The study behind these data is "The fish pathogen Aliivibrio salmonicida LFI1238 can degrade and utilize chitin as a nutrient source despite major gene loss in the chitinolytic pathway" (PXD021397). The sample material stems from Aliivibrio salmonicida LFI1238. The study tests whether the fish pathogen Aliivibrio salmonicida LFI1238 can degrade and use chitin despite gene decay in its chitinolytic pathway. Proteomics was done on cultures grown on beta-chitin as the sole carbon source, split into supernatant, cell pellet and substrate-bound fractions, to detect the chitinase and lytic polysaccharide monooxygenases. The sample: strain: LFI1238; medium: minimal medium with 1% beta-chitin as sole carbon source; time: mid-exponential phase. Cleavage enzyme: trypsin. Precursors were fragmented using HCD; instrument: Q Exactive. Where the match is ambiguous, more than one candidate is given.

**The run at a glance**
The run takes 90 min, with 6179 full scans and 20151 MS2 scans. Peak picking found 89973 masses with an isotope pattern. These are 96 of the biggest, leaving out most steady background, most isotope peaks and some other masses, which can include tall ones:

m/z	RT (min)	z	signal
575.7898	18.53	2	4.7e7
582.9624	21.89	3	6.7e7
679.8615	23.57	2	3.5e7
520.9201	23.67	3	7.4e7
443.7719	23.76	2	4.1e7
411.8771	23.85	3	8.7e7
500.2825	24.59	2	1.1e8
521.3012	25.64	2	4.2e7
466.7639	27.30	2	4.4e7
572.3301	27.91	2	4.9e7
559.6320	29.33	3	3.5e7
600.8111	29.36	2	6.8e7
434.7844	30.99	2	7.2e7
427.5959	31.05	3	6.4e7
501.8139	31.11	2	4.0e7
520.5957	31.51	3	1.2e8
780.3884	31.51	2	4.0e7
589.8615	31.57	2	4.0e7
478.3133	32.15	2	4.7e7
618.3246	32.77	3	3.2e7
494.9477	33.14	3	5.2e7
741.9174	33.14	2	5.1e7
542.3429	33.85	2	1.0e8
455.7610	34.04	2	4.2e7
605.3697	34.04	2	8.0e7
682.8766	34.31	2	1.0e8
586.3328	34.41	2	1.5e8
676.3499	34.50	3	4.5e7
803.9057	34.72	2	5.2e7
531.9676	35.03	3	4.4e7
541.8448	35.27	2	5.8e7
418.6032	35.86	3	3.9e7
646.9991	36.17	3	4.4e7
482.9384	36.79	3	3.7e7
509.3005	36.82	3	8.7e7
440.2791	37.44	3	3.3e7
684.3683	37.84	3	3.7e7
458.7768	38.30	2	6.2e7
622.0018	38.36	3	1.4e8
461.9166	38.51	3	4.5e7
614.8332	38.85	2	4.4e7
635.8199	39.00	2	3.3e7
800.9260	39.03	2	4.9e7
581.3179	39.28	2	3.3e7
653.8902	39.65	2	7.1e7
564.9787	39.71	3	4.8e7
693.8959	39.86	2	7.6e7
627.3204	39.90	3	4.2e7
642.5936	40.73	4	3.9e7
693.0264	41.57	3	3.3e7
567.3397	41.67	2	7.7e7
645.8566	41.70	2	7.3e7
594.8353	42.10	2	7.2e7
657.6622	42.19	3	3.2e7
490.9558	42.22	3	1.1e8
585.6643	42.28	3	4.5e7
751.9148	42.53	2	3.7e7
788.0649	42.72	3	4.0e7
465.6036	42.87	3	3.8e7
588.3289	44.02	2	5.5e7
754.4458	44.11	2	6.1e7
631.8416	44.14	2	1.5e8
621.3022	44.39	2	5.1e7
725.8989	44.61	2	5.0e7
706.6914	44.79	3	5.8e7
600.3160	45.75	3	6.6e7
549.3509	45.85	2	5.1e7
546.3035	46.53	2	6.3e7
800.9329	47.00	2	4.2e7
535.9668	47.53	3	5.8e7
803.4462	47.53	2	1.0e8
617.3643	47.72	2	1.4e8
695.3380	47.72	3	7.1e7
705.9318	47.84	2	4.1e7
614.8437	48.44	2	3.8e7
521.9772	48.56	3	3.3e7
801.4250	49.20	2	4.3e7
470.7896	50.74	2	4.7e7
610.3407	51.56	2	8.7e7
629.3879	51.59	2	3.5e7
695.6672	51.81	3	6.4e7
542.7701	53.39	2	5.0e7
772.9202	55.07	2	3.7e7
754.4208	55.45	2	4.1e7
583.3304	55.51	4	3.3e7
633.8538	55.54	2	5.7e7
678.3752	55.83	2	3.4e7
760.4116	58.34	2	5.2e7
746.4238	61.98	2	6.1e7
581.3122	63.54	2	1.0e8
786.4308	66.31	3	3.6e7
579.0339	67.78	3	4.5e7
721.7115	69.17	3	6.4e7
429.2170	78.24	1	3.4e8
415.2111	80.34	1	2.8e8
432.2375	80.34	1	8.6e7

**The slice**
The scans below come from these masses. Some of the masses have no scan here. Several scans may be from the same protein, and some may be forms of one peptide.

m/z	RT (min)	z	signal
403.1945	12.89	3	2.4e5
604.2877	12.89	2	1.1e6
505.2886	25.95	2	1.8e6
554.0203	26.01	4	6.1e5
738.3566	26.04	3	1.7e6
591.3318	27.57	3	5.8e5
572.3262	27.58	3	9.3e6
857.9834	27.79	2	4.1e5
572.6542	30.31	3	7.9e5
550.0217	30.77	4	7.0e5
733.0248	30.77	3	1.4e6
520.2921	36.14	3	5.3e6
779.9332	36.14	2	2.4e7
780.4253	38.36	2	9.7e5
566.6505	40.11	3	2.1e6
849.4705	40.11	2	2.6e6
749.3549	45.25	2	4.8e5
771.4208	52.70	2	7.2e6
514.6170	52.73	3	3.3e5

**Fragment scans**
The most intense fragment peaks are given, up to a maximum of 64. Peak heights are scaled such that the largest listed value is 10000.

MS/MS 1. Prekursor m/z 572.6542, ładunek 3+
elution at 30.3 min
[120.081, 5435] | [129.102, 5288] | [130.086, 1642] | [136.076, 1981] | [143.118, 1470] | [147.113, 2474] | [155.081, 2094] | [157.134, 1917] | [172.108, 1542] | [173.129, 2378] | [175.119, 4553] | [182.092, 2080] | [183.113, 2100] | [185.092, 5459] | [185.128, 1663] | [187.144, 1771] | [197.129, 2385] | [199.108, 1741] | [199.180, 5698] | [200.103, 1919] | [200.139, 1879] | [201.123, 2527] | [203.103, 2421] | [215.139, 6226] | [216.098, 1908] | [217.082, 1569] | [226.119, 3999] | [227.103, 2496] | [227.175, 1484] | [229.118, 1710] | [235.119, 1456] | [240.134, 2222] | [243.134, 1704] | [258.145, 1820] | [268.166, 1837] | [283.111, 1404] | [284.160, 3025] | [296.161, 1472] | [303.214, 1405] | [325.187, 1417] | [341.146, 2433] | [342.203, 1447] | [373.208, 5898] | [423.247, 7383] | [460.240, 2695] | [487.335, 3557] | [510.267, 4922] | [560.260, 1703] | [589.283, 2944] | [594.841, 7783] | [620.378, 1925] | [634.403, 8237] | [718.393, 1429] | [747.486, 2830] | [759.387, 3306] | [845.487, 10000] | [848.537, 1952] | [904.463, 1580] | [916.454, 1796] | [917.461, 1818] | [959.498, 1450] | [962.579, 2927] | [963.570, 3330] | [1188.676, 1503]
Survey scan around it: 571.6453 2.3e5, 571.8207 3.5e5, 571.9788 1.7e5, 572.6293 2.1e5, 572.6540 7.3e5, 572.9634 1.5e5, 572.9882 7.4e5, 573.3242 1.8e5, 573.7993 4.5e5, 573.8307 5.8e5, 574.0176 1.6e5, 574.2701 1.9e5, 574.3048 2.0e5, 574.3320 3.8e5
Fragment ions: [(120.081, "imm. F"), (172.108, "a2"), (175.119, "y1"), (182.092, "b2-H2O"), (200.103, "b2"), (200.139, "y3-NH3++"), (296.161, "b3-NH3"), (303.214, "y2"), (341.146, "int(NPQ(deam))"), (487.335, "y4"), (510.267, "b5-H2O"), (594.841, "y10++"), (634.403, "y5"), (747.486, "y6"), (848.537, "y7"), (962.579, "y8"), (1188.676, "y10")]
Best hit: QAITNPQ(deam)NTLFAIKR (0.50); alternatively QAITNPQN(deam)TLFAIKR (0.45)
From: Chaperone protein DnaK (dnaK, B6EKA1)

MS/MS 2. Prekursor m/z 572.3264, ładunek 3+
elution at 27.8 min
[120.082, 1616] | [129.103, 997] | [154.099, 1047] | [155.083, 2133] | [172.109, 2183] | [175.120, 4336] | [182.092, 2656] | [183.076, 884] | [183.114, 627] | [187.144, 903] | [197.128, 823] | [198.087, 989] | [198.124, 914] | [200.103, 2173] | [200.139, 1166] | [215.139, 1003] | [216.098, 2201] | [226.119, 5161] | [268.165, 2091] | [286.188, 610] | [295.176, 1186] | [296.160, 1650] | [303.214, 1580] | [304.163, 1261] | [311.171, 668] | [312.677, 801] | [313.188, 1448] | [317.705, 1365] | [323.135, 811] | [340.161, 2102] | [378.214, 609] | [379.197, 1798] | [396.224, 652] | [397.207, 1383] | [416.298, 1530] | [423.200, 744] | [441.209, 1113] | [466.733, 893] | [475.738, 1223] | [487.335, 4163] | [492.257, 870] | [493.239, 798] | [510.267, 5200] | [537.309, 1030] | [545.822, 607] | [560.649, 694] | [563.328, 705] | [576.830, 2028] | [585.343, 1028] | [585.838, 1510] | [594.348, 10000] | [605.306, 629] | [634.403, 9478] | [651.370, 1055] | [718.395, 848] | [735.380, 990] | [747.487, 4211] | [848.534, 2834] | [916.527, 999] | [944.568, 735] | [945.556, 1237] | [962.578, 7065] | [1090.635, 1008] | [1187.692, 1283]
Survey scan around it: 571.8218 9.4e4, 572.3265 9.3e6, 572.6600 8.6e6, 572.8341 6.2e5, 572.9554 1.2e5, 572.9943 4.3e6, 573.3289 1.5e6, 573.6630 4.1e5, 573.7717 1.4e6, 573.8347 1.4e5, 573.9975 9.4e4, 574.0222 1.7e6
Fragment ions: [(120.082, "imm. F"), (172.109, "a2"), (175.120, "y1"), (182.092, "b2-H2O"), (183.076, "b2-NH3"), (187.144, "int(IT-CO)"), (197.128, "int(IT-H2O)"), (198.087, "int(TN-H2O)"), (198.124, "int(PQ-CO)"), (200.103, "b2"), (200.139, "y3-NH3++"), (215.139, "int(IT)"), (216.098, "int(TN)"), (226.119, "int(PQ)"), (286.188, "y2-NH3"), (295.176, "b3-H2O"), (296.160, "b3-NH3"), (303.214, "y2"), (313.188, "b3"), (317.705, "y5++"), (340.161, "int(NPQ)"), (396.224, "b4-H2O"), (397.207, "b4-NH3"), (416.298, "y3"), (441.209, "int(TNPQ)"), (487.335, "y4"), (510.267, "b5-H2O"), (537.309, "y9-NH3++"), (545.822, "y9++"), (585.343, "y10-H2O++"), (585.838, "y10-NH3++"), (594.348, "y10++"), (634.403, "y5"), (651.370, "y11++"), (735.380, "b7-H2O"), (747.487, "y6"), (848.534, "y7"), (944.568, "y8-H2O"), (945.556, "y8-NH3"), (962.578, "y8"), (1090.635, "y9"), (1187.692, "y10")]
Best hit: QAITNPQNTLFAIKR (0.99)
From: Chaperone protein DnaK (dnaK, B6EKA1)

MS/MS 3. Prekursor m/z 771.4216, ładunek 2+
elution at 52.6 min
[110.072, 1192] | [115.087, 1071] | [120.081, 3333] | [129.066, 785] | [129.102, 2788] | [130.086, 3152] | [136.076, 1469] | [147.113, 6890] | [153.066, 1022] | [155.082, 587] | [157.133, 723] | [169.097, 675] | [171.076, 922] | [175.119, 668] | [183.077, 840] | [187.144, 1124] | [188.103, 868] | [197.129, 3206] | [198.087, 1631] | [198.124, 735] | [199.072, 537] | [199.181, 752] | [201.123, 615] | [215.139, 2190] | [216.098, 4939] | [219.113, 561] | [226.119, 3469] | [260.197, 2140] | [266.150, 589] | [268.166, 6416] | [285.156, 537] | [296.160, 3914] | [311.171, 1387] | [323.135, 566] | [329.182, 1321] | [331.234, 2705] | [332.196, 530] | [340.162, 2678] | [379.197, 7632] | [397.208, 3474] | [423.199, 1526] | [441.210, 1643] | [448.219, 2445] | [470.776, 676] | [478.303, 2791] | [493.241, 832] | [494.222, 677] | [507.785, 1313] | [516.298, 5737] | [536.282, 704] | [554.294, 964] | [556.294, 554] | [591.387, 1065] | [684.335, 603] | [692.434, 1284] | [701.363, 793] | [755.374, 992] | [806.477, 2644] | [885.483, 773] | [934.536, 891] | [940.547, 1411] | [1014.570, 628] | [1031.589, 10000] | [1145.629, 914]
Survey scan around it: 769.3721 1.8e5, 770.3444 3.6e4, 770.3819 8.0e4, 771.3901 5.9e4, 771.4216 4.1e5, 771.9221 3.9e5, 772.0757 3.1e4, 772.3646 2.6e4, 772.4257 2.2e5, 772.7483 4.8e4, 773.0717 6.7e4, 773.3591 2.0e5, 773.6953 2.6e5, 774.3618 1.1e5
Fragment ions: [(120.081, "imm. F"), (129.102, "y1-H2O"), (130.086, "y1-NH3"), (147.113, "y1"), (155.082, "a2"), (183.077, "b2"), (187.144, "int(IT-CO)"), (188.103, "int(TN-CO)"), (197.129, "int(IT-H2O)"), (198.087, "int(TN-H2O)"), (198.124, "int(PQ-CO)"), (215.139, "int(IT)"), (216.098, "int(TN)"), (219.113, "int(FA)"), (226.119, "int(PQ)"), (260.197, "y2"), (268.166, "a3"), (296.160, "b3"), (311.171, "int(ITN-H2O)"), (329.182, "int(ITN)"), (331.234, "y3"), (332.196, "int(LFA)"), (340.162, "int(NPQ)"), (379.197, "b4-H2O"), (397.208, "b4"), (441.210, "int(TNPQ)"), (478.303, "y4"), (493.241, "b5-H2O"), (494.222, "b5-NH3"), (507.785, "y9-NH3++"), (516.298, "y9++"), (554.294, "int(PQNTL)"), (591.387, "y5"), (692.434, "y6"), (701.363, "int(PQNTLF)"), (806.477, "y7"), (934.536, "y8"), (1014.570, "y9-NH3"), (1031.589, "y9"), (1145.629, "y10")]
Best hit: (pyro)-QAITNPQNTLFAIK (0.99)
From: Chaperone protein DnaK (dnaK, B6EKA1)

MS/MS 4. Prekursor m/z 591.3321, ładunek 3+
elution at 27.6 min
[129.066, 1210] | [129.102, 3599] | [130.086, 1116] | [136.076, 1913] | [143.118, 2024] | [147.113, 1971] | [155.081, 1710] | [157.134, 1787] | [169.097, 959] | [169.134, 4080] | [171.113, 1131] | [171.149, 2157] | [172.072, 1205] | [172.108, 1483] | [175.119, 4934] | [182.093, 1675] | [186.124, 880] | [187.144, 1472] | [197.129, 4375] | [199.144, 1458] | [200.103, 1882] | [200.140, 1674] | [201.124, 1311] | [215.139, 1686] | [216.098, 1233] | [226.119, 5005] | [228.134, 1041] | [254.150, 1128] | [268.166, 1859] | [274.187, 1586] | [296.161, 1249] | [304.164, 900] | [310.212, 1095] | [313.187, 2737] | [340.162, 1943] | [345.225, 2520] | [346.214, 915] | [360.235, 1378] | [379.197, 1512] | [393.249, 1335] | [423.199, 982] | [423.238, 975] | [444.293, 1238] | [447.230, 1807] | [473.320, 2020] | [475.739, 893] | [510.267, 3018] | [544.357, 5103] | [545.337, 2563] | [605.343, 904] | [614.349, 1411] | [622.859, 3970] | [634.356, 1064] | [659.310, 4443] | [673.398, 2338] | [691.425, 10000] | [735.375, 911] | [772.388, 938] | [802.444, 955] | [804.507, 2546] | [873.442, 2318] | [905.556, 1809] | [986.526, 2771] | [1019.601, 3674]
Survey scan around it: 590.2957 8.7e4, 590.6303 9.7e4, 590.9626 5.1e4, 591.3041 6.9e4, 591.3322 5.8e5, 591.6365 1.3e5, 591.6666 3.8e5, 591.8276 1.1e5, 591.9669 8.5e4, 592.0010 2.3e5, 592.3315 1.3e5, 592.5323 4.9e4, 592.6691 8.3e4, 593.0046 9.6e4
Compared with scan 2, this peptide measures about 57.02 Da heavier. Recurring here: that scan's b2, b3 and y1. Shifted by that mass, divided by the ion's charge: scan 2's y2 to 360.235, y3 to 473.320, y4 to 544.357, y5 to 691.425, y5++ to 346.214.
Fragment ions: [(172.108, "a2"), (175.119, "y1"), (182.093, "b2-H2O"), (200.103, "b2"), (296.161, "b3-NH3"), (313.187, "b3"), (340.162, "int(NPQ)"), (346.214, "y5++"), (360.235, "y2"), (473.320, "y3"), (510.267, "b5-H2O"), (544.357, "y4"), (614.349, "y10-NH3++"), (622.859, "y10++"), (691.425, "y5"), (735.375, "b7-H2O"), (804.507, "y6"), (905.556, "y7"), (1019.601, "y8")]
Best hit: QAITNPQNTLFAIK(cam)R (0.90)
From: Chaperone protein DnaK (dnaK, B6EKA1)

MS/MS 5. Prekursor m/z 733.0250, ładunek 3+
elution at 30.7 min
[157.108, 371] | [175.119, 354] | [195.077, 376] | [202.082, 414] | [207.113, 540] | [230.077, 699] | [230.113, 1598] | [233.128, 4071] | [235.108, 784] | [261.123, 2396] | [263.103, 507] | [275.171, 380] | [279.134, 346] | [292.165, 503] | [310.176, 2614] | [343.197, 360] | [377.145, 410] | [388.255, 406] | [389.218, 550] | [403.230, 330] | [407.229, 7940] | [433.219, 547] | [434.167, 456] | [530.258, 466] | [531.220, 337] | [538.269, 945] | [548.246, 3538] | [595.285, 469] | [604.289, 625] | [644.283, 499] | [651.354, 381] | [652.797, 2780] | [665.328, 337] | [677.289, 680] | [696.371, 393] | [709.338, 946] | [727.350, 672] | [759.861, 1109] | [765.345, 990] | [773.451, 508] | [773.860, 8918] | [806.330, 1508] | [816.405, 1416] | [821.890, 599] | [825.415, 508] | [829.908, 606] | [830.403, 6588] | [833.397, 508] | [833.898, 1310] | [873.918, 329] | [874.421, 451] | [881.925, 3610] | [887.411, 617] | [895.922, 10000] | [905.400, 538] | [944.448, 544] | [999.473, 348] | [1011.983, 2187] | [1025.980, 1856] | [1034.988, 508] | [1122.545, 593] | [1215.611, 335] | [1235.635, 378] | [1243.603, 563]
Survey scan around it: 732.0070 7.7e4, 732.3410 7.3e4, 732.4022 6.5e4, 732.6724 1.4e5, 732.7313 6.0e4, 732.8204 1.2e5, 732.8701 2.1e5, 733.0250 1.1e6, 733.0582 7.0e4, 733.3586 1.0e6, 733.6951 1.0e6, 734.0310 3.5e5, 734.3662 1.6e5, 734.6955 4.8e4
Fragment ions: [(261.123, "y4-NH3++"), (292.165, "y2-H2O"), (310.176, "y2"), (389.218, "y3-H2O"), (407.229, "y3"), (433.219, "b3"), (531.220, "b4-NH3"), (538.269, "y4"), (548.246, "b4"), (595.285, "b9++"), (644.283, "b10-NH3++"), (651.354, "y5"), (652.797, "b10++"), (677.289, "b5"), (696.371, "y11++"), (709.338, "b11++"), (727.350, "prec-NH3+++"), (765.345, "b12-NH3++"), (773.860, "b12++"), (806.330, "b6"), (816.405, "y13-H2O++"), (821.890, "b13-NH3++"), (825.415, "y13++"), (830.403, "b13++"), (873.918, "y14-H2O++"), (874.421, "y14-NH3++"), (887.411, "b14-NH3++"), (895.922, "b14++"), (905.400, "b7"), (944.448, "b15++"), (1011.983, "y16-H2O++"), (1025.980, "b16++")]
Best hit: RFEDEEVQRDIEIMPYK (0.99)
From: Chaperone protein DnaK (dnaK, B6EKA1)
Apparently also in the isolation window: TQLTQEVFDAANK (2+), giving b2 230.113, b3 343.197, y4 403.230, y6 665.328, y10 1122.545

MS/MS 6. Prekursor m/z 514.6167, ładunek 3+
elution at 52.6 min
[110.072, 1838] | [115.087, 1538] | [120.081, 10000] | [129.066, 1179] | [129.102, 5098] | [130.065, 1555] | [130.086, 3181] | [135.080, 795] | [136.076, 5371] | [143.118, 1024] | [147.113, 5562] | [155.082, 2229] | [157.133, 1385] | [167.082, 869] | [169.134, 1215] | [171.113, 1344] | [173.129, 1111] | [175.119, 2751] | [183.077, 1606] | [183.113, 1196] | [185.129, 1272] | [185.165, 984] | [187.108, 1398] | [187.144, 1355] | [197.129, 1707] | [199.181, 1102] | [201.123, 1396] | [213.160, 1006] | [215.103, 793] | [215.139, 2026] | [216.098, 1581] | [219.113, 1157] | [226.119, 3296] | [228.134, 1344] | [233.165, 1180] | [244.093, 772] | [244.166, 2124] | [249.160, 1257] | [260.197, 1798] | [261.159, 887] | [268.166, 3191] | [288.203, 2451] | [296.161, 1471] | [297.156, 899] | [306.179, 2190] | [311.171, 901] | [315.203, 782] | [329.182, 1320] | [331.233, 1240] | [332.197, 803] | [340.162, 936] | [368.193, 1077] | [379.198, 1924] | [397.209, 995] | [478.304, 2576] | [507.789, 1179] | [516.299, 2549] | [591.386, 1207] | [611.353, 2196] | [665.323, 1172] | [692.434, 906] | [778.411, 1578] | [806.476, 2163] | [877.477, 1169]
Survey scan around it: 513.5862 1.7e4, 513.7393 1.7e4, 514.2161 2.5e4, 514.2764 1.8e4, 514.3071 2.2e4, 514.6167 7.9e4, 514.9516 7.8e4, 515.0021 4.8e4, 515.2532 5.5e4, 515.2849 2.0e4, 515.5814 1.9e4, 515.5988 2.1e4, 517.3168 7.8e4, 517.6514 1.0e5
The same neutral mass as scan 3, in a different charge state and at about the same time. The peaks in common include that scan's y1, y2, y3, y4, y5, y6, y7 and y9++.
Fragment ions: [(120.081, "imm. F"), (129.102, "y1-H2O"), (130.086, "y1-NH3"), (147.113, "y1"), (155.082, "a2"), (183.077, "b2"), (260.197, "y2"), (268.166, "a3"), (296.161, "b3"), (311.171, "int(ITN-H2O)"), (329.182, "int(ITN)"), (331.233, "y3"), (332.197, "int(LFA)"), (340.162, "int(NPQ)"), (379.198, "b4-H2O"), (397.209, "b4"), (478.304, "y4"), (507.789, "y9-NH3++"), (516.299, "y9++"), (591.386, "y5"), (692.434, "y6"), (806.476, "y7")]
Best hit: (pyro)-QAITNPQNTLFAIK (0.99)
From: Chaperone protein DnaK (dnaK, B6EKA1)

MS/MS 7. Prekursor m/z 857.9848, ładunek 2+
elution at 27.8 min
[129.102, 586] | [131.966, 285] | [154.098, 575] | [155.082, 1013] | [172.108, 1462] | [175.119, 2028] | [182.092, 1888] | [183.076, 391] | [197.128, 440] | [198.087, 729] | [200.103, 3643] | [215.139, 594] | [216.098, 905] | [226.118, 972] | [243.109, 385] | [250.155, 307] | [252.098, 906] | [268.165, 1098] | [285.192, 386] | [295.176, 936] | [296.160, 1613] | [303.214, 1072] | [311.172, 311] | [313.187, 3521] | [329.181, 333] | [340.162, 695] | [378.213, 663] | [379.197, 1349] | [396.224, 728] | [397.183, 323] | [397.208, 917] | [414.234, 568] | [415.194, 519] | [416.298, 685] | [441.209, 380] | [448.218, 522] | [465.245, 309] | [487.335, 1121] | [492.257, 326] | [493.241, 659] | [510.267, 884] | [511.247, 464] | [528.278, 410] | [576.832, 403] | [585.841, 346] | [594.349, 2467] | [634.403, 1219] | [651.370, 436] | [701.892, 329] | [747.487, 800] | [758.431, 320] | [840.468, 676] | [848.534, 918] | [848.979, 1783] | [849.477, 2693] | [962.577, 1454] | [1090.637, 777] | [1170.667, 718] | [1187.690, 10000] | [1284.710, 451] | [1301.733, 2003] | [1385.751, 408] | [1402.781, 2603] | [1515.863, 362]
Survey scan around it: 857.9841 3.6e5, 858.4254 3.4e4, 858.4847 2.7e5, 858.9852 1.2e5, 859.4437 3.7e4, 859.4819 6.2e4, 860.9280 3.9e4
Same neutral mass as scan 2, in a different charge state and at about the same time. The peaks in common include scan 2's y5, y6, y7, y8, y9, y10, y10++ and y11++.
Fragment ions: [(172.108, "a2"), (175.119, "y1"), (182.092, "b2-H2O"), (183.076, "b2-NH3"), (197.128, "int(IT-H2O)"), (198.087, "int(TN-H2O)"), (200.103, "b2"), (215.139, "int(IT)"), (216.098, "int(TN)"), (226.118, "int(PQ)"), (243.109, "int(QN)"), (285.192, "a3"), (295.176, "b3-H2O"), (296.160, "b3-NH3"), (303.214, "y2"), (311.172, "int(ITN-H2O)"), (313.187, "b3"), (329.181, "int(ITN)"), (340.162, "int(NPQ)"), (396.224, "b4-H2O"), (397.208, "b4-NH3"), (414.234, "b4"), (416.298, "y3"), (441.209, "int(TNPQ)"), (487.335, "y4"), (510.267, "b5-H2O"), (511.247, "b5-NH3"), (528.278, "b5"), (585.841, "y10-NH3++"), (594.349, "y10++"), (634.403, "y5"), (651.370, "y11++"), (701.892, "y12++"), (747.487, "y6"), (758.431, "y13++"), (848.534, "y7"), (848.979, "prec-H2O++"), (849.477, "prec-NH3++"), (962.577, "y8"), (1090.637, "y9"), (1170.667, "y10-NH3"), (1187.690, "y10"), (1284.710, "y11-NH3"), (1301.733, "y11"), (1385.751, "y12-NH3"), (1402.781, "y12"), (1515.863, "y13")]
Best hit: QAITNPQNTLFAIKR (0.99)
From: Chaperone protein DnaK (dnaK, B6EKA1)

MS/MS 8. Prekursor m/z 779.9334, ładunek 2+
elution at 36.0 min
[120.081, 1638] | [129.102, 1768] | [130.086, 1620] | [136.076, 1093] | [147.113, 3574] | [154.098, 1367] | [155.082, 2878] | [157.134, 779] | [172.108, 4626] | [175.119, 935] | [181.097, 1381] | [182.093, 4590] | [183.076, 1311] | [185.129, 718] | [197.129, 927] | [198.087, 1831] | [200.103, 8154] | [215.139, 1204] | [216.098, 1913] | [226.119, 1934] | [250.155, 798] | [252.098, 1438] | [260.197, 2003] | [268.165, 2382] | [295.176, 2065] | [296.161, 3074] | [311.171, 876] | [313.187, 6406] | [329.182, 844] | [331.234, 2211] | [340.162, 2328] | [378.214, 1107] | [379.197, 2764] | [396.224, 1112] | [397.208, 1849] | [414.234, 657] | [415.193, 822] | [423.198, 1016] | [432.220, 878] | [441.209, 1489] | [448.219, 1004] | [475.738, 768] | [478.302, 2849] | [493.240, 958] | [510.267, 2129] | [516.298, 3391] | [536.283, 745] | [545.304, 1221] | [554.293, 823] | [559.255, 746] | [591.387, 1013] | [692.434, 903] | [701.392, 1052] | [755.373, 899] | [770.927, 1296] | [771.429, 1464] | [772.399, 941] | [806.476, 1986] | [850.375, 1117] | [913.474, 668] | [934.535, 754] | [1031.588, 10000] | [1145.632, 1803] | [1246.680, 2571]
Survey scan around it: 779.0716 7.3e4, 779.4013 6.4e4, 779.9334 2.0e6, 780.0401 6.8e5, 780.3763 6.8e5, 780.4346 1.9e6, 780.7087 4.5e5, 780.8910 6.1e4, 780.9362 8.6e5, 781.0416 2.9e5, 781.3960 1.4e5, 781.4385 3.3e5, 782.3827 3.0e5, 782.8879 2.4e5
Relative to scan 3, this peptide measures about 17.02 Da heavier. Shared peaks include scan 3's y4, y5, y6, y7, y8, y9, y9++ and y10. Shifted by that mass: scan 3's b2 to 200.103, b3 to 313.187, b4 to 414.234.
Fragment ions: [(120.081, "imm. F"), (129.102, "y1-H2O"), (130.086, "y1-NH3"), (147.113, "y1"), (157.134, "int(AI-CO)"), (172.108, "a2"), (182.093, "b2-H2O"), (183.076, "b2-NH3"), (185.129, "int(AI)"), (197.129, "int(IT-H2O)"), (198.087, "int(TN-H2O)"), (200.103, "b2"), (215.139, "int(IT)"), (216.098, "int(TN)"), (226.119, "int(PQ)"), (260.197, "y2"), (295.176, "b3-H2O"), (296.161, "b3-NH3"), (311.171, "int(ITN-H2O)"), (313.187, "b3"), (329.182, "int(ITN)"), (331.234, "y3"), (340.162, "int(NPQ)"), (396.224, "b4-H2O"), (397.208, "b4-NH3"), (414.234, "b4"), (441.209, "int(TNPQ)"), (478.302, "y4"), (510.267, "b5-H2O"), (516.298, "y9++"), (554.293, "int(PQNTL)"), (591.387, "y5"), (692.434, "y6"), (770.927, "prec-H2O++"), (771.429, "prec-H2O++ isotope"), (806.476, "y7"), (934.535, "y8"), (1031.588, "y9"), (1145.632, "y10"), (1246.680, "y11")]
Best hit: QAITNPQNTLFAIK (0.99)
From: Chaperone protein DnaK (dnaK, B6EKA1)
Apparently also in the isolation window: M(ox)PSAVGYQPTLAEEM(ox)GVLQER (3+), giving y1 175.119, y3 432.220, y4 545.304, b6 559.255, y6 701.392, b8 850.375

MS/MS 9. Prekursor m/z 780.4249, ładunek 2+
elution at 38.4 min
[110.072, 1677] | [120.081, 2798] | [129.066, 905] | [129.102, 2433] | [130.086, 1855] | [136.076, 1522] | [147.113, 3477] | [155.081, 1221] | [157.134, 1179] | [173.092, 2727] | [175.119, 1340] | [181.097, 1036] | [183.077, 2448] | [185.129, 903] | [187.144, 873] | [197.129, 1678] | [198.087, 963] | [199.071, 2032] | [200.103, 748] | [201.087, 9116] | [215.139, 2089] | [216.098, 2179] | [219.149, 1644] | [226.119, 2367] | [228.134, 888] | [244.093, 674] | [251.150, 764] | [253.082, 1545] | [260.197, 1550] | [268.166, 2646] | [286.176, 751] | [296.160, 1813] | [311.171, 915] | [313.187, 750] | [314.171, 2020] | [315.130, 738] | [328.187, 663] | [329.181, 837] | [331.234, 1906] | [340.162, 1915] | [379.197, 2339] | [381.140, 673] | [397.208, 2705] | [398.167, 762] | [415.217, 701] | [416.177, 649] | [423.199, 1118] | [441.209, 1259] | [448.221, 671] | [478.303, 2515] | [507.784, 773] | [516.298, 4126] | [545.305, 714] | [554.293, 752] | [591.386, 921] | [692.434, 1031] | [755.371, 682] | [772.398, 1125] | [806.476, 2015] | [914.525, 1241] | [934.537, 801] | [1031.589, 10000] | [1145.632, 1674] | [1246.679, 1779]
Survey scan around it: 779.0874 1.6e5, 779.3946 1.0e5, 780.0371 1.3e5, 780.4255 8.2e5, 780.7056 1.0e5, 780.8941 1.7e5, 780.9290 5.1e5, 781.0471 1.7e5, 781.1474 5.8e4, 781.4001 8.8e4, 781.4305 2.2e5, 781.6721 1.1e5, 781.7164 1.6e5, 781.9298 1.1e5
Against scan 8, the neutral mass is about 0.98 Da heavier. Recurring here: scan 8's y5, y6, y7, y8, y9, y9++, y10 and y11. Moved by the same mass: scan 8's b2 to 201.087, b3 to 314.171, b4 to 415.217.
Fragment ions: [(120.081, "imm. F"), (129.102, "y1-H2O"), (130.086, "y1-NH3"), (147.113, "y1"), (157.134, "int(AI-CO)"), (173.092, "a2"), (183.077, "b2-H2O"), (185.129, "int(AI)"), (187.144, "int(IT-CO)"), (197.129, "int(IT-H2O)"), (198.087, "int(TN-H2O)"), (201.087, "b2"), (215.139, "int(IT)"), (216.098, "int(TN)"), (226.119, "int(PQ)"), (260.197, "y2"), (286.176, "a3"), (296.160, "b3-H2O"), (311.171, "int(ITN-H2O)"), (314.171, "b3"), (329.181, "int(ITN)"), (331.234, "y3"), (340.162, "int(NPQ)"), (397.208, "b4-H2O"), (415.217, "b4"), (441.209, "int(TNPQ)"), (478.303, "y4"), (507.784, "y9-NH3++"), (516.298, "y9++"), (554.293, "int(PQNTL)"), (591.386, "y5"), (692.434, "y6"), (806.476, "y7"), (934.537, "y8"), (1031.589, "y9"), (1145.632, "y10"), (1246.679, "y11")]
Best hit: Q(deam)AITNPQNTLFAIK (0.99)
From: Chaperone protein DnaK (dnaK, B6EKA1)

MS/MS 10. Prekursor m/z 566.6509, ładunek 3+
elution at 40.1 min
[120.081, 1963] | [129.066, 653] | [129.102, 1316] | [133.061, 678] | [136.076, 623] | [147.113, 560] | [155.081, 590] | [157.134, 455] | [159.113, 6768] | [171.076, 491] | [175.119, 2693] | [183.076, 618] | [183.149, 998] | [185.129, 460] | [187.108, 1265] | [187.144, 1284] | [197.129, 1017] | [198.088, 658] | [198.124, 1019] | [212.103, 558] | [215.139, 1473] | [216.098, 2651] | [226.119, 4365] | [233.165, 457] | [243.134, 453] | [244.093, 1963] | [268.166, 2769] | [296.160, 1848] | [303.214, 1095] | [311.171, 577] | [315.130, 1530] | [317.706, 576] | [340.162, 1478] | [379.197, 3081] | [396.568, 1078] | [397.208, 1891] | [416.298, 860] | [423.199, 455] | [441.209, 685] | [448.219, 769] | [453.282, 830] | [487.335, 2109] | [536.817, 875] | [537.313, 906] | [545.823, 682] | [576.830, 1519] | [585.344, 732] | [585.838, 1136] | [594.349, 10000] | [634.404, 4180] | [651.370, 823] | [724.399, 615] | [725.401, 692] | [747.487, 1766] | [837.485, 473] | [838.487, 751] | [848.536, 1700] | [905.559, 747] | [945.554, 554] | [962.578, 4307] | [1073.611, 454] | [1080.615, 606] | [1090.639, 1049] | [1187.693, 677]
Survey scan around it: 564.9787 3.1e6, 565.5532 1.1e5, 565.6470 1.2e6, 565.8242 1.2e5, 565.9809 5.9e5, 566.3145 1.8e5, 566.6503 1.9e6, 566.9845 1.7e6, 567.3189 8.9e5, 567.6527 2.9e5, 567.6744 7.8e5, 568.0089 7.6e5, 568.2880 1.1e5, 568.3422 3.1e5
Relative to scan 7, the neutral mass is about 17.02 Da lighter. Recurring here: that scan's y5, y6, y7, y8, y9, y10, y10++ and y11++. Moved by the same mass: that scan's b2 to 183.076, b3 to 296.160, b4 to 397.208.
Fragment ions: [(120.081, "imm. F"), (155.081, "a2"), (157.134, "int(AI-CO)"), (175.119, "y1"), (183.076, "b2"), (185.129, "int(AI)"), (187.144, "int(IT-CO)"), (197.129, "int(IT-H2O)"), (198.088, "int(TN-H2O)"), (198.124, "int(PQ-CO)"), (212.103, "int(NP)"), (215.139, "int(IT)"), (216.098, "int(TN)"), (226.119, "int(PQ)"), (268.166, "a3"), (296.160, "b3"), (303.214, "y2"), (317.706, "y5++"), (340.162, "int(NPQ)"), (379.197, "b4-H2O"), (397.208, "b4"), (416.298, "y3"), (441.209, "int(TNPQ)"), (487.335, "y4"), (536.817, "y9-H2O++"), (537.313, "y9-NH3++"), (545.823, "y9++"), (585.344, "y10-H2O++"), (585.838, "y10-NH3++"), (594.349, "y10++"), (634.404, "y5"), (651.370, "y11++"), (747.487, "y6"), (848.536, "y7"), (945.554, "y8-NH3"), (962.578, "y8"), (1073.611, "y9-NH3"), (1090.639, "y9"), (1187.693, "y10")]
Best hit: (pyro)-QAITNPQNTLFAIKR (0.99)
From: Chaperone protein DnaK (dnaK, B6EKA1)

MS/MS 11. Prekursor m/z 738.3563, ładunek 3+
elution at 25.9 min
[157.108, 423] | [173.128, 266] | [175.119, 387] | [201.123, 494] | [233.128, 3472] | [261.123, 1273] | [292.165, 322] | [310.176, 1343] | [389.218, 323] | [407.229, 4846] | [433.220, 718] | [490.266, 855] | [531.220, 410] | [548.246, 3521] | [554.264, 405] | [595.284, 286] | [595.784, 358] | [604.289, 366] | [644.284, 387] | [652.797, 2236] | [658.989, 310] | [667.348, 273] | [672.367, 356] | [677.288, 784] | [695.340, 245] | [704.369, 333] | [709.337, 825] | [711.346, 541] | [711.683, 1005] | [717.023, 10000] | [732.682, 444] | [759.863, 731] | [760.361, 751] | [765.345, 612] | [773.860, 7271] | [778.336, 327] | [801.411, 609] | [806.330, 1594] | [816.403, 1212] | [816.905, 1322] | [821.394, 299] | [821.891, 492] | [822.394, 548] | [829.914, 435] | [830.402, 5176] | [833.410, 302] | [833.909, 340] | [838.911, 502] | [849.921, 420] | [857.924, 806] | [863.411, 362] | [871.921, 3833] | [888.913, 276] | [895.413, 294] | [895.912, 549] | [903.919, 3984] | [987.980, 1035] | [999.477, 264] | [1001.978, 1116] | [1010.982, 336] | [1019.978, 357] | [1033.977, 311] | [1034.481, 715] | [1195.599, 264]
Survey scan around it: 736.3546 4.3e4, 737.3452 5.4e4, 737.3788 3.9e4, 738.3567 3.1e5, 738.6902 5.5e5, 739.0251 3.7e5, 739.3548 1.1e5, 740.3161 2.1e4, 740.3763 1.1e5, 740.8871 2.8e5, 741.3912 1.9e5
Relative to scan 5, this peptide measures about 15.99 Da heavier. Shared peaks include that scan's b6, b9++, b10++, b11++, b12++, b13++, y2 and y3. Shifted by that mass, divided by the ion's charge: scan 5's b14++ to 903.919, b16++ to 1033.977, y4 to 554.264, y5 to 667.348, y11++ to 704.369.
Fragment ions: [(233.128, "int(PY-CO)"), (261.123, "int(PY)"), (292.165, "y2-H2O"), (310.176, "y2"), (389.218, "y3-H2O"), (407.229, "y3"), (433.220, "b3"), (490.266, "y4-CH4SO"), (531.220, "b4-NH3"), (548.246, "b4"), (554.264, "y4"), (595.284, "b9++"), (595.784, "b9++ isotope"), (644.284, "b10-NH3++"), (652.797, "b10++"), (667.348, "y5"), (672.367, "y11-CH4SO++"), (677.288, "b5"), (704.369, "y11++"), (709.337, "b11++"), (717.023, "prec-CH4SO+++"), (732.682, "prec-NH3+++"), (765.345, "b12-NH3++"), (773.860, "b12++"), (778.336, "a6"), (801.411, "y13-CH4SO++"), (806.330, "b6"), (821.394, "b13-H2O++"), (821.891, "b13-NH3++"), (822.394, "b13-NH3++ isotope"), (830.402, "b13++"), (833.410, "y13++"), (833.909, "y13++ isotope"), (895.413, "b14-NH3++"), (895.912, "b14-NH3++ isotope"), (903.919, "b14++"), (1019.978, "y16-H2O++"), (1033.977, "b16++"), (1034.481, "b16++ isotope")]
Best hit: RFEDEEVQRDIEIM(ox)PYK (0.99)
From: Chaperone protein DnaK (dnaK, B6EKA1)

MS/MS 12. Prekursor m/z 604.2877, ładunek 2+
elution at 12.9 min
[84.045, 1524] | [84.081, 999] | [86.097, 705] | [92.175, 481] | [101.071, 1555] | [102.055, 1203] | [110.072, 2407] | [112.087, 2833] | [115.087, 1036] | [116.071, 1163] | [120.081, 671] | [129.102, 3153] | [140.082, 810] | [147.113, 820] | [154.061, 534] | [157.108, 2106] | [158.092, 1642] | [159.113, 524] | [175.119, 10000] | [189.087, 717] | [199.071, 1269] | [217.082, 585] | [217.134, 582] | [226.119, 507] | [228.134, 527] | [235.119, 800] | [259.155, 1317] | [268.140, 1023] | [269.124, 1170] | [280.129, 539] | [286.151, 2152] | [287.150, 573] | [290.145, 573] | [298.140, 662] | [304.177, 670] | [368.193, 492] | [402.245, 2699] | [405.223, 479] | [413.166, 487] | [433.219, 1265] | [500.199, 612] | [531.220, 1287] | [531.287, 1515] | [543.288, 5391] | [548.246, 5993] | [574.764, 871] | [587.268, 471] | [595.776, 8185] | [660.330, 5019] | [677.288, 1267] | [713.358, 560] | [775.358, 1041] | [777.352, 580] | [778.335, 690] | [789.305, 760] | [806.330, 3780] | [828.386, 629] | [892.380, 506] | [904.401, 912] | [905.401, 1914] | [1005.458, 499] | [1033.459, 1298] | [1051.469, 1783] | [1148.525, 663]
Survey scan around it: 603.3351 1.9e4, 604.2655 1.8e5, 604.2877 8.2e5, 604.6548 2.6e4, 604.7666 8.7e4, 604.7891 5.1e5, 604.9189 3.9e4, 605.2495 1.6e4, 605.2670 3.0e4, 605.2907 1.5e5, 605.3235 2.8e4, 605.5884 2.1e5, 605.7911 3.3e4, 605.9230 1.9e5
Relative to scan 5, the neutral mass is about 989.49 Da lighter. The peaks in common include scan 5's b3, b4, b5, b6 and b7.
Fragment ions: [(84.045, "imm. E-H2O"), (101.071, "imm. Q"), (102.055, "imm. E"), (112.087, "imm. R-NH3"), (120.081, "imm. F"), (157.108, "y1-H2O"), (158.092, "y1-NH3"), (175.119, "y1"), (228.134, "int(VQ)"), (286.151, "y2-NH3"), (287.150, "b2-NH3"), (304.177, "b2"), (402.245, "y3"), (405.223, "a3"), (433.219, "b3"), (531.220, "b4-NH3"), (531.287, "y4"), (548.246, "b4"), (595.776, "prec-NH3++"), (660.330, "y5"), (677.288, "b5"), (775.358, "y6"), (778.335, "a6"), (789.305, "b6-NH3"), (806.330, "b6"), (904.401, "y7"), (905.401, "b7"), (1005.458, "a8"), (1033.459, "b8"), (1051.469, "y8")]
Best hit: RFEDEEVQR (0.99)
From: Chaperone protein DnaK (dnaK, B6EKA1)

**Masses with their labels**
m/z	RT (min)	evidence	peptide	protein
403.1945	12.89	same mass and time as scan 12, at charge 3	RFEDEEVQR	dnaK
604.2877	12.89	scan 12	RFEDEEVQR	dnaK
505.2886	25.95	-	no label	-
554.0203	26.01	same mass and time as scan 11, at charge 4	RFEDEEVQRDIEIM(ox)PYK	dnaK
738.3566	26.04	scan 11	RFEDEEVQRDIEIM(ox)PYK	dnaK
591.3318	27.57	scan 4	QAITNPQNTLFAIK(cam)R	dnaK
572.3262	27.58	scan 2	QAITNPQNTLFAIKR	dnaK
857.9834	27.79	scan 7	QAITNPQNTLFAIKR	dnaK
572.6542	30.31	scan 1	QAITNPQ(deam)NTLFAIKR (site uncertain)	dnaK
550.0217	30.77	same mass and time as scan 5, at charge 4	RFEDEEVQRDIEIMPYK	dnaK
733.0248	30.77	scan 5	RFEDEEVQRDIEIMPYK	dnaK
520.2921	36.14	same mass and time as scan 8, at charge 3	QAITNPQNTLFAIK	dnaK
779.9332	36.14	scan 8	QAITNPQNTLFAIK	dnaK
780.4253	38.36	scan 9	Q(deam)AITNPQNTLFAIK	dnaK
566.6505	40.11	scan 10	(pyro)-QAITNPQNTLFAIKR	dnaK
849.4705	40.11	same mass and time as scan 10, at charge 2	(pyro)-QAITNPQNTLFAIKR	dnaK
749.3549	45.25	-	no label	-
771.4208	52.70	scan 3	(pyro)-QAITNPQNTLFAIK	dnaK
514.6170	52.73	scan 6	(pyro)-QAITNPQNTLFAIK	dnaK

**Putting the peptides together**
- Scans 1, 2, 3, 4, 5, 6, 7, 8, 9, 10, 11 and 12: 4 peptides of Chaperone protein DnaK (dnaK, B6EKA1). These scans cover residues 56-70 and 75-91 of its 633 residues.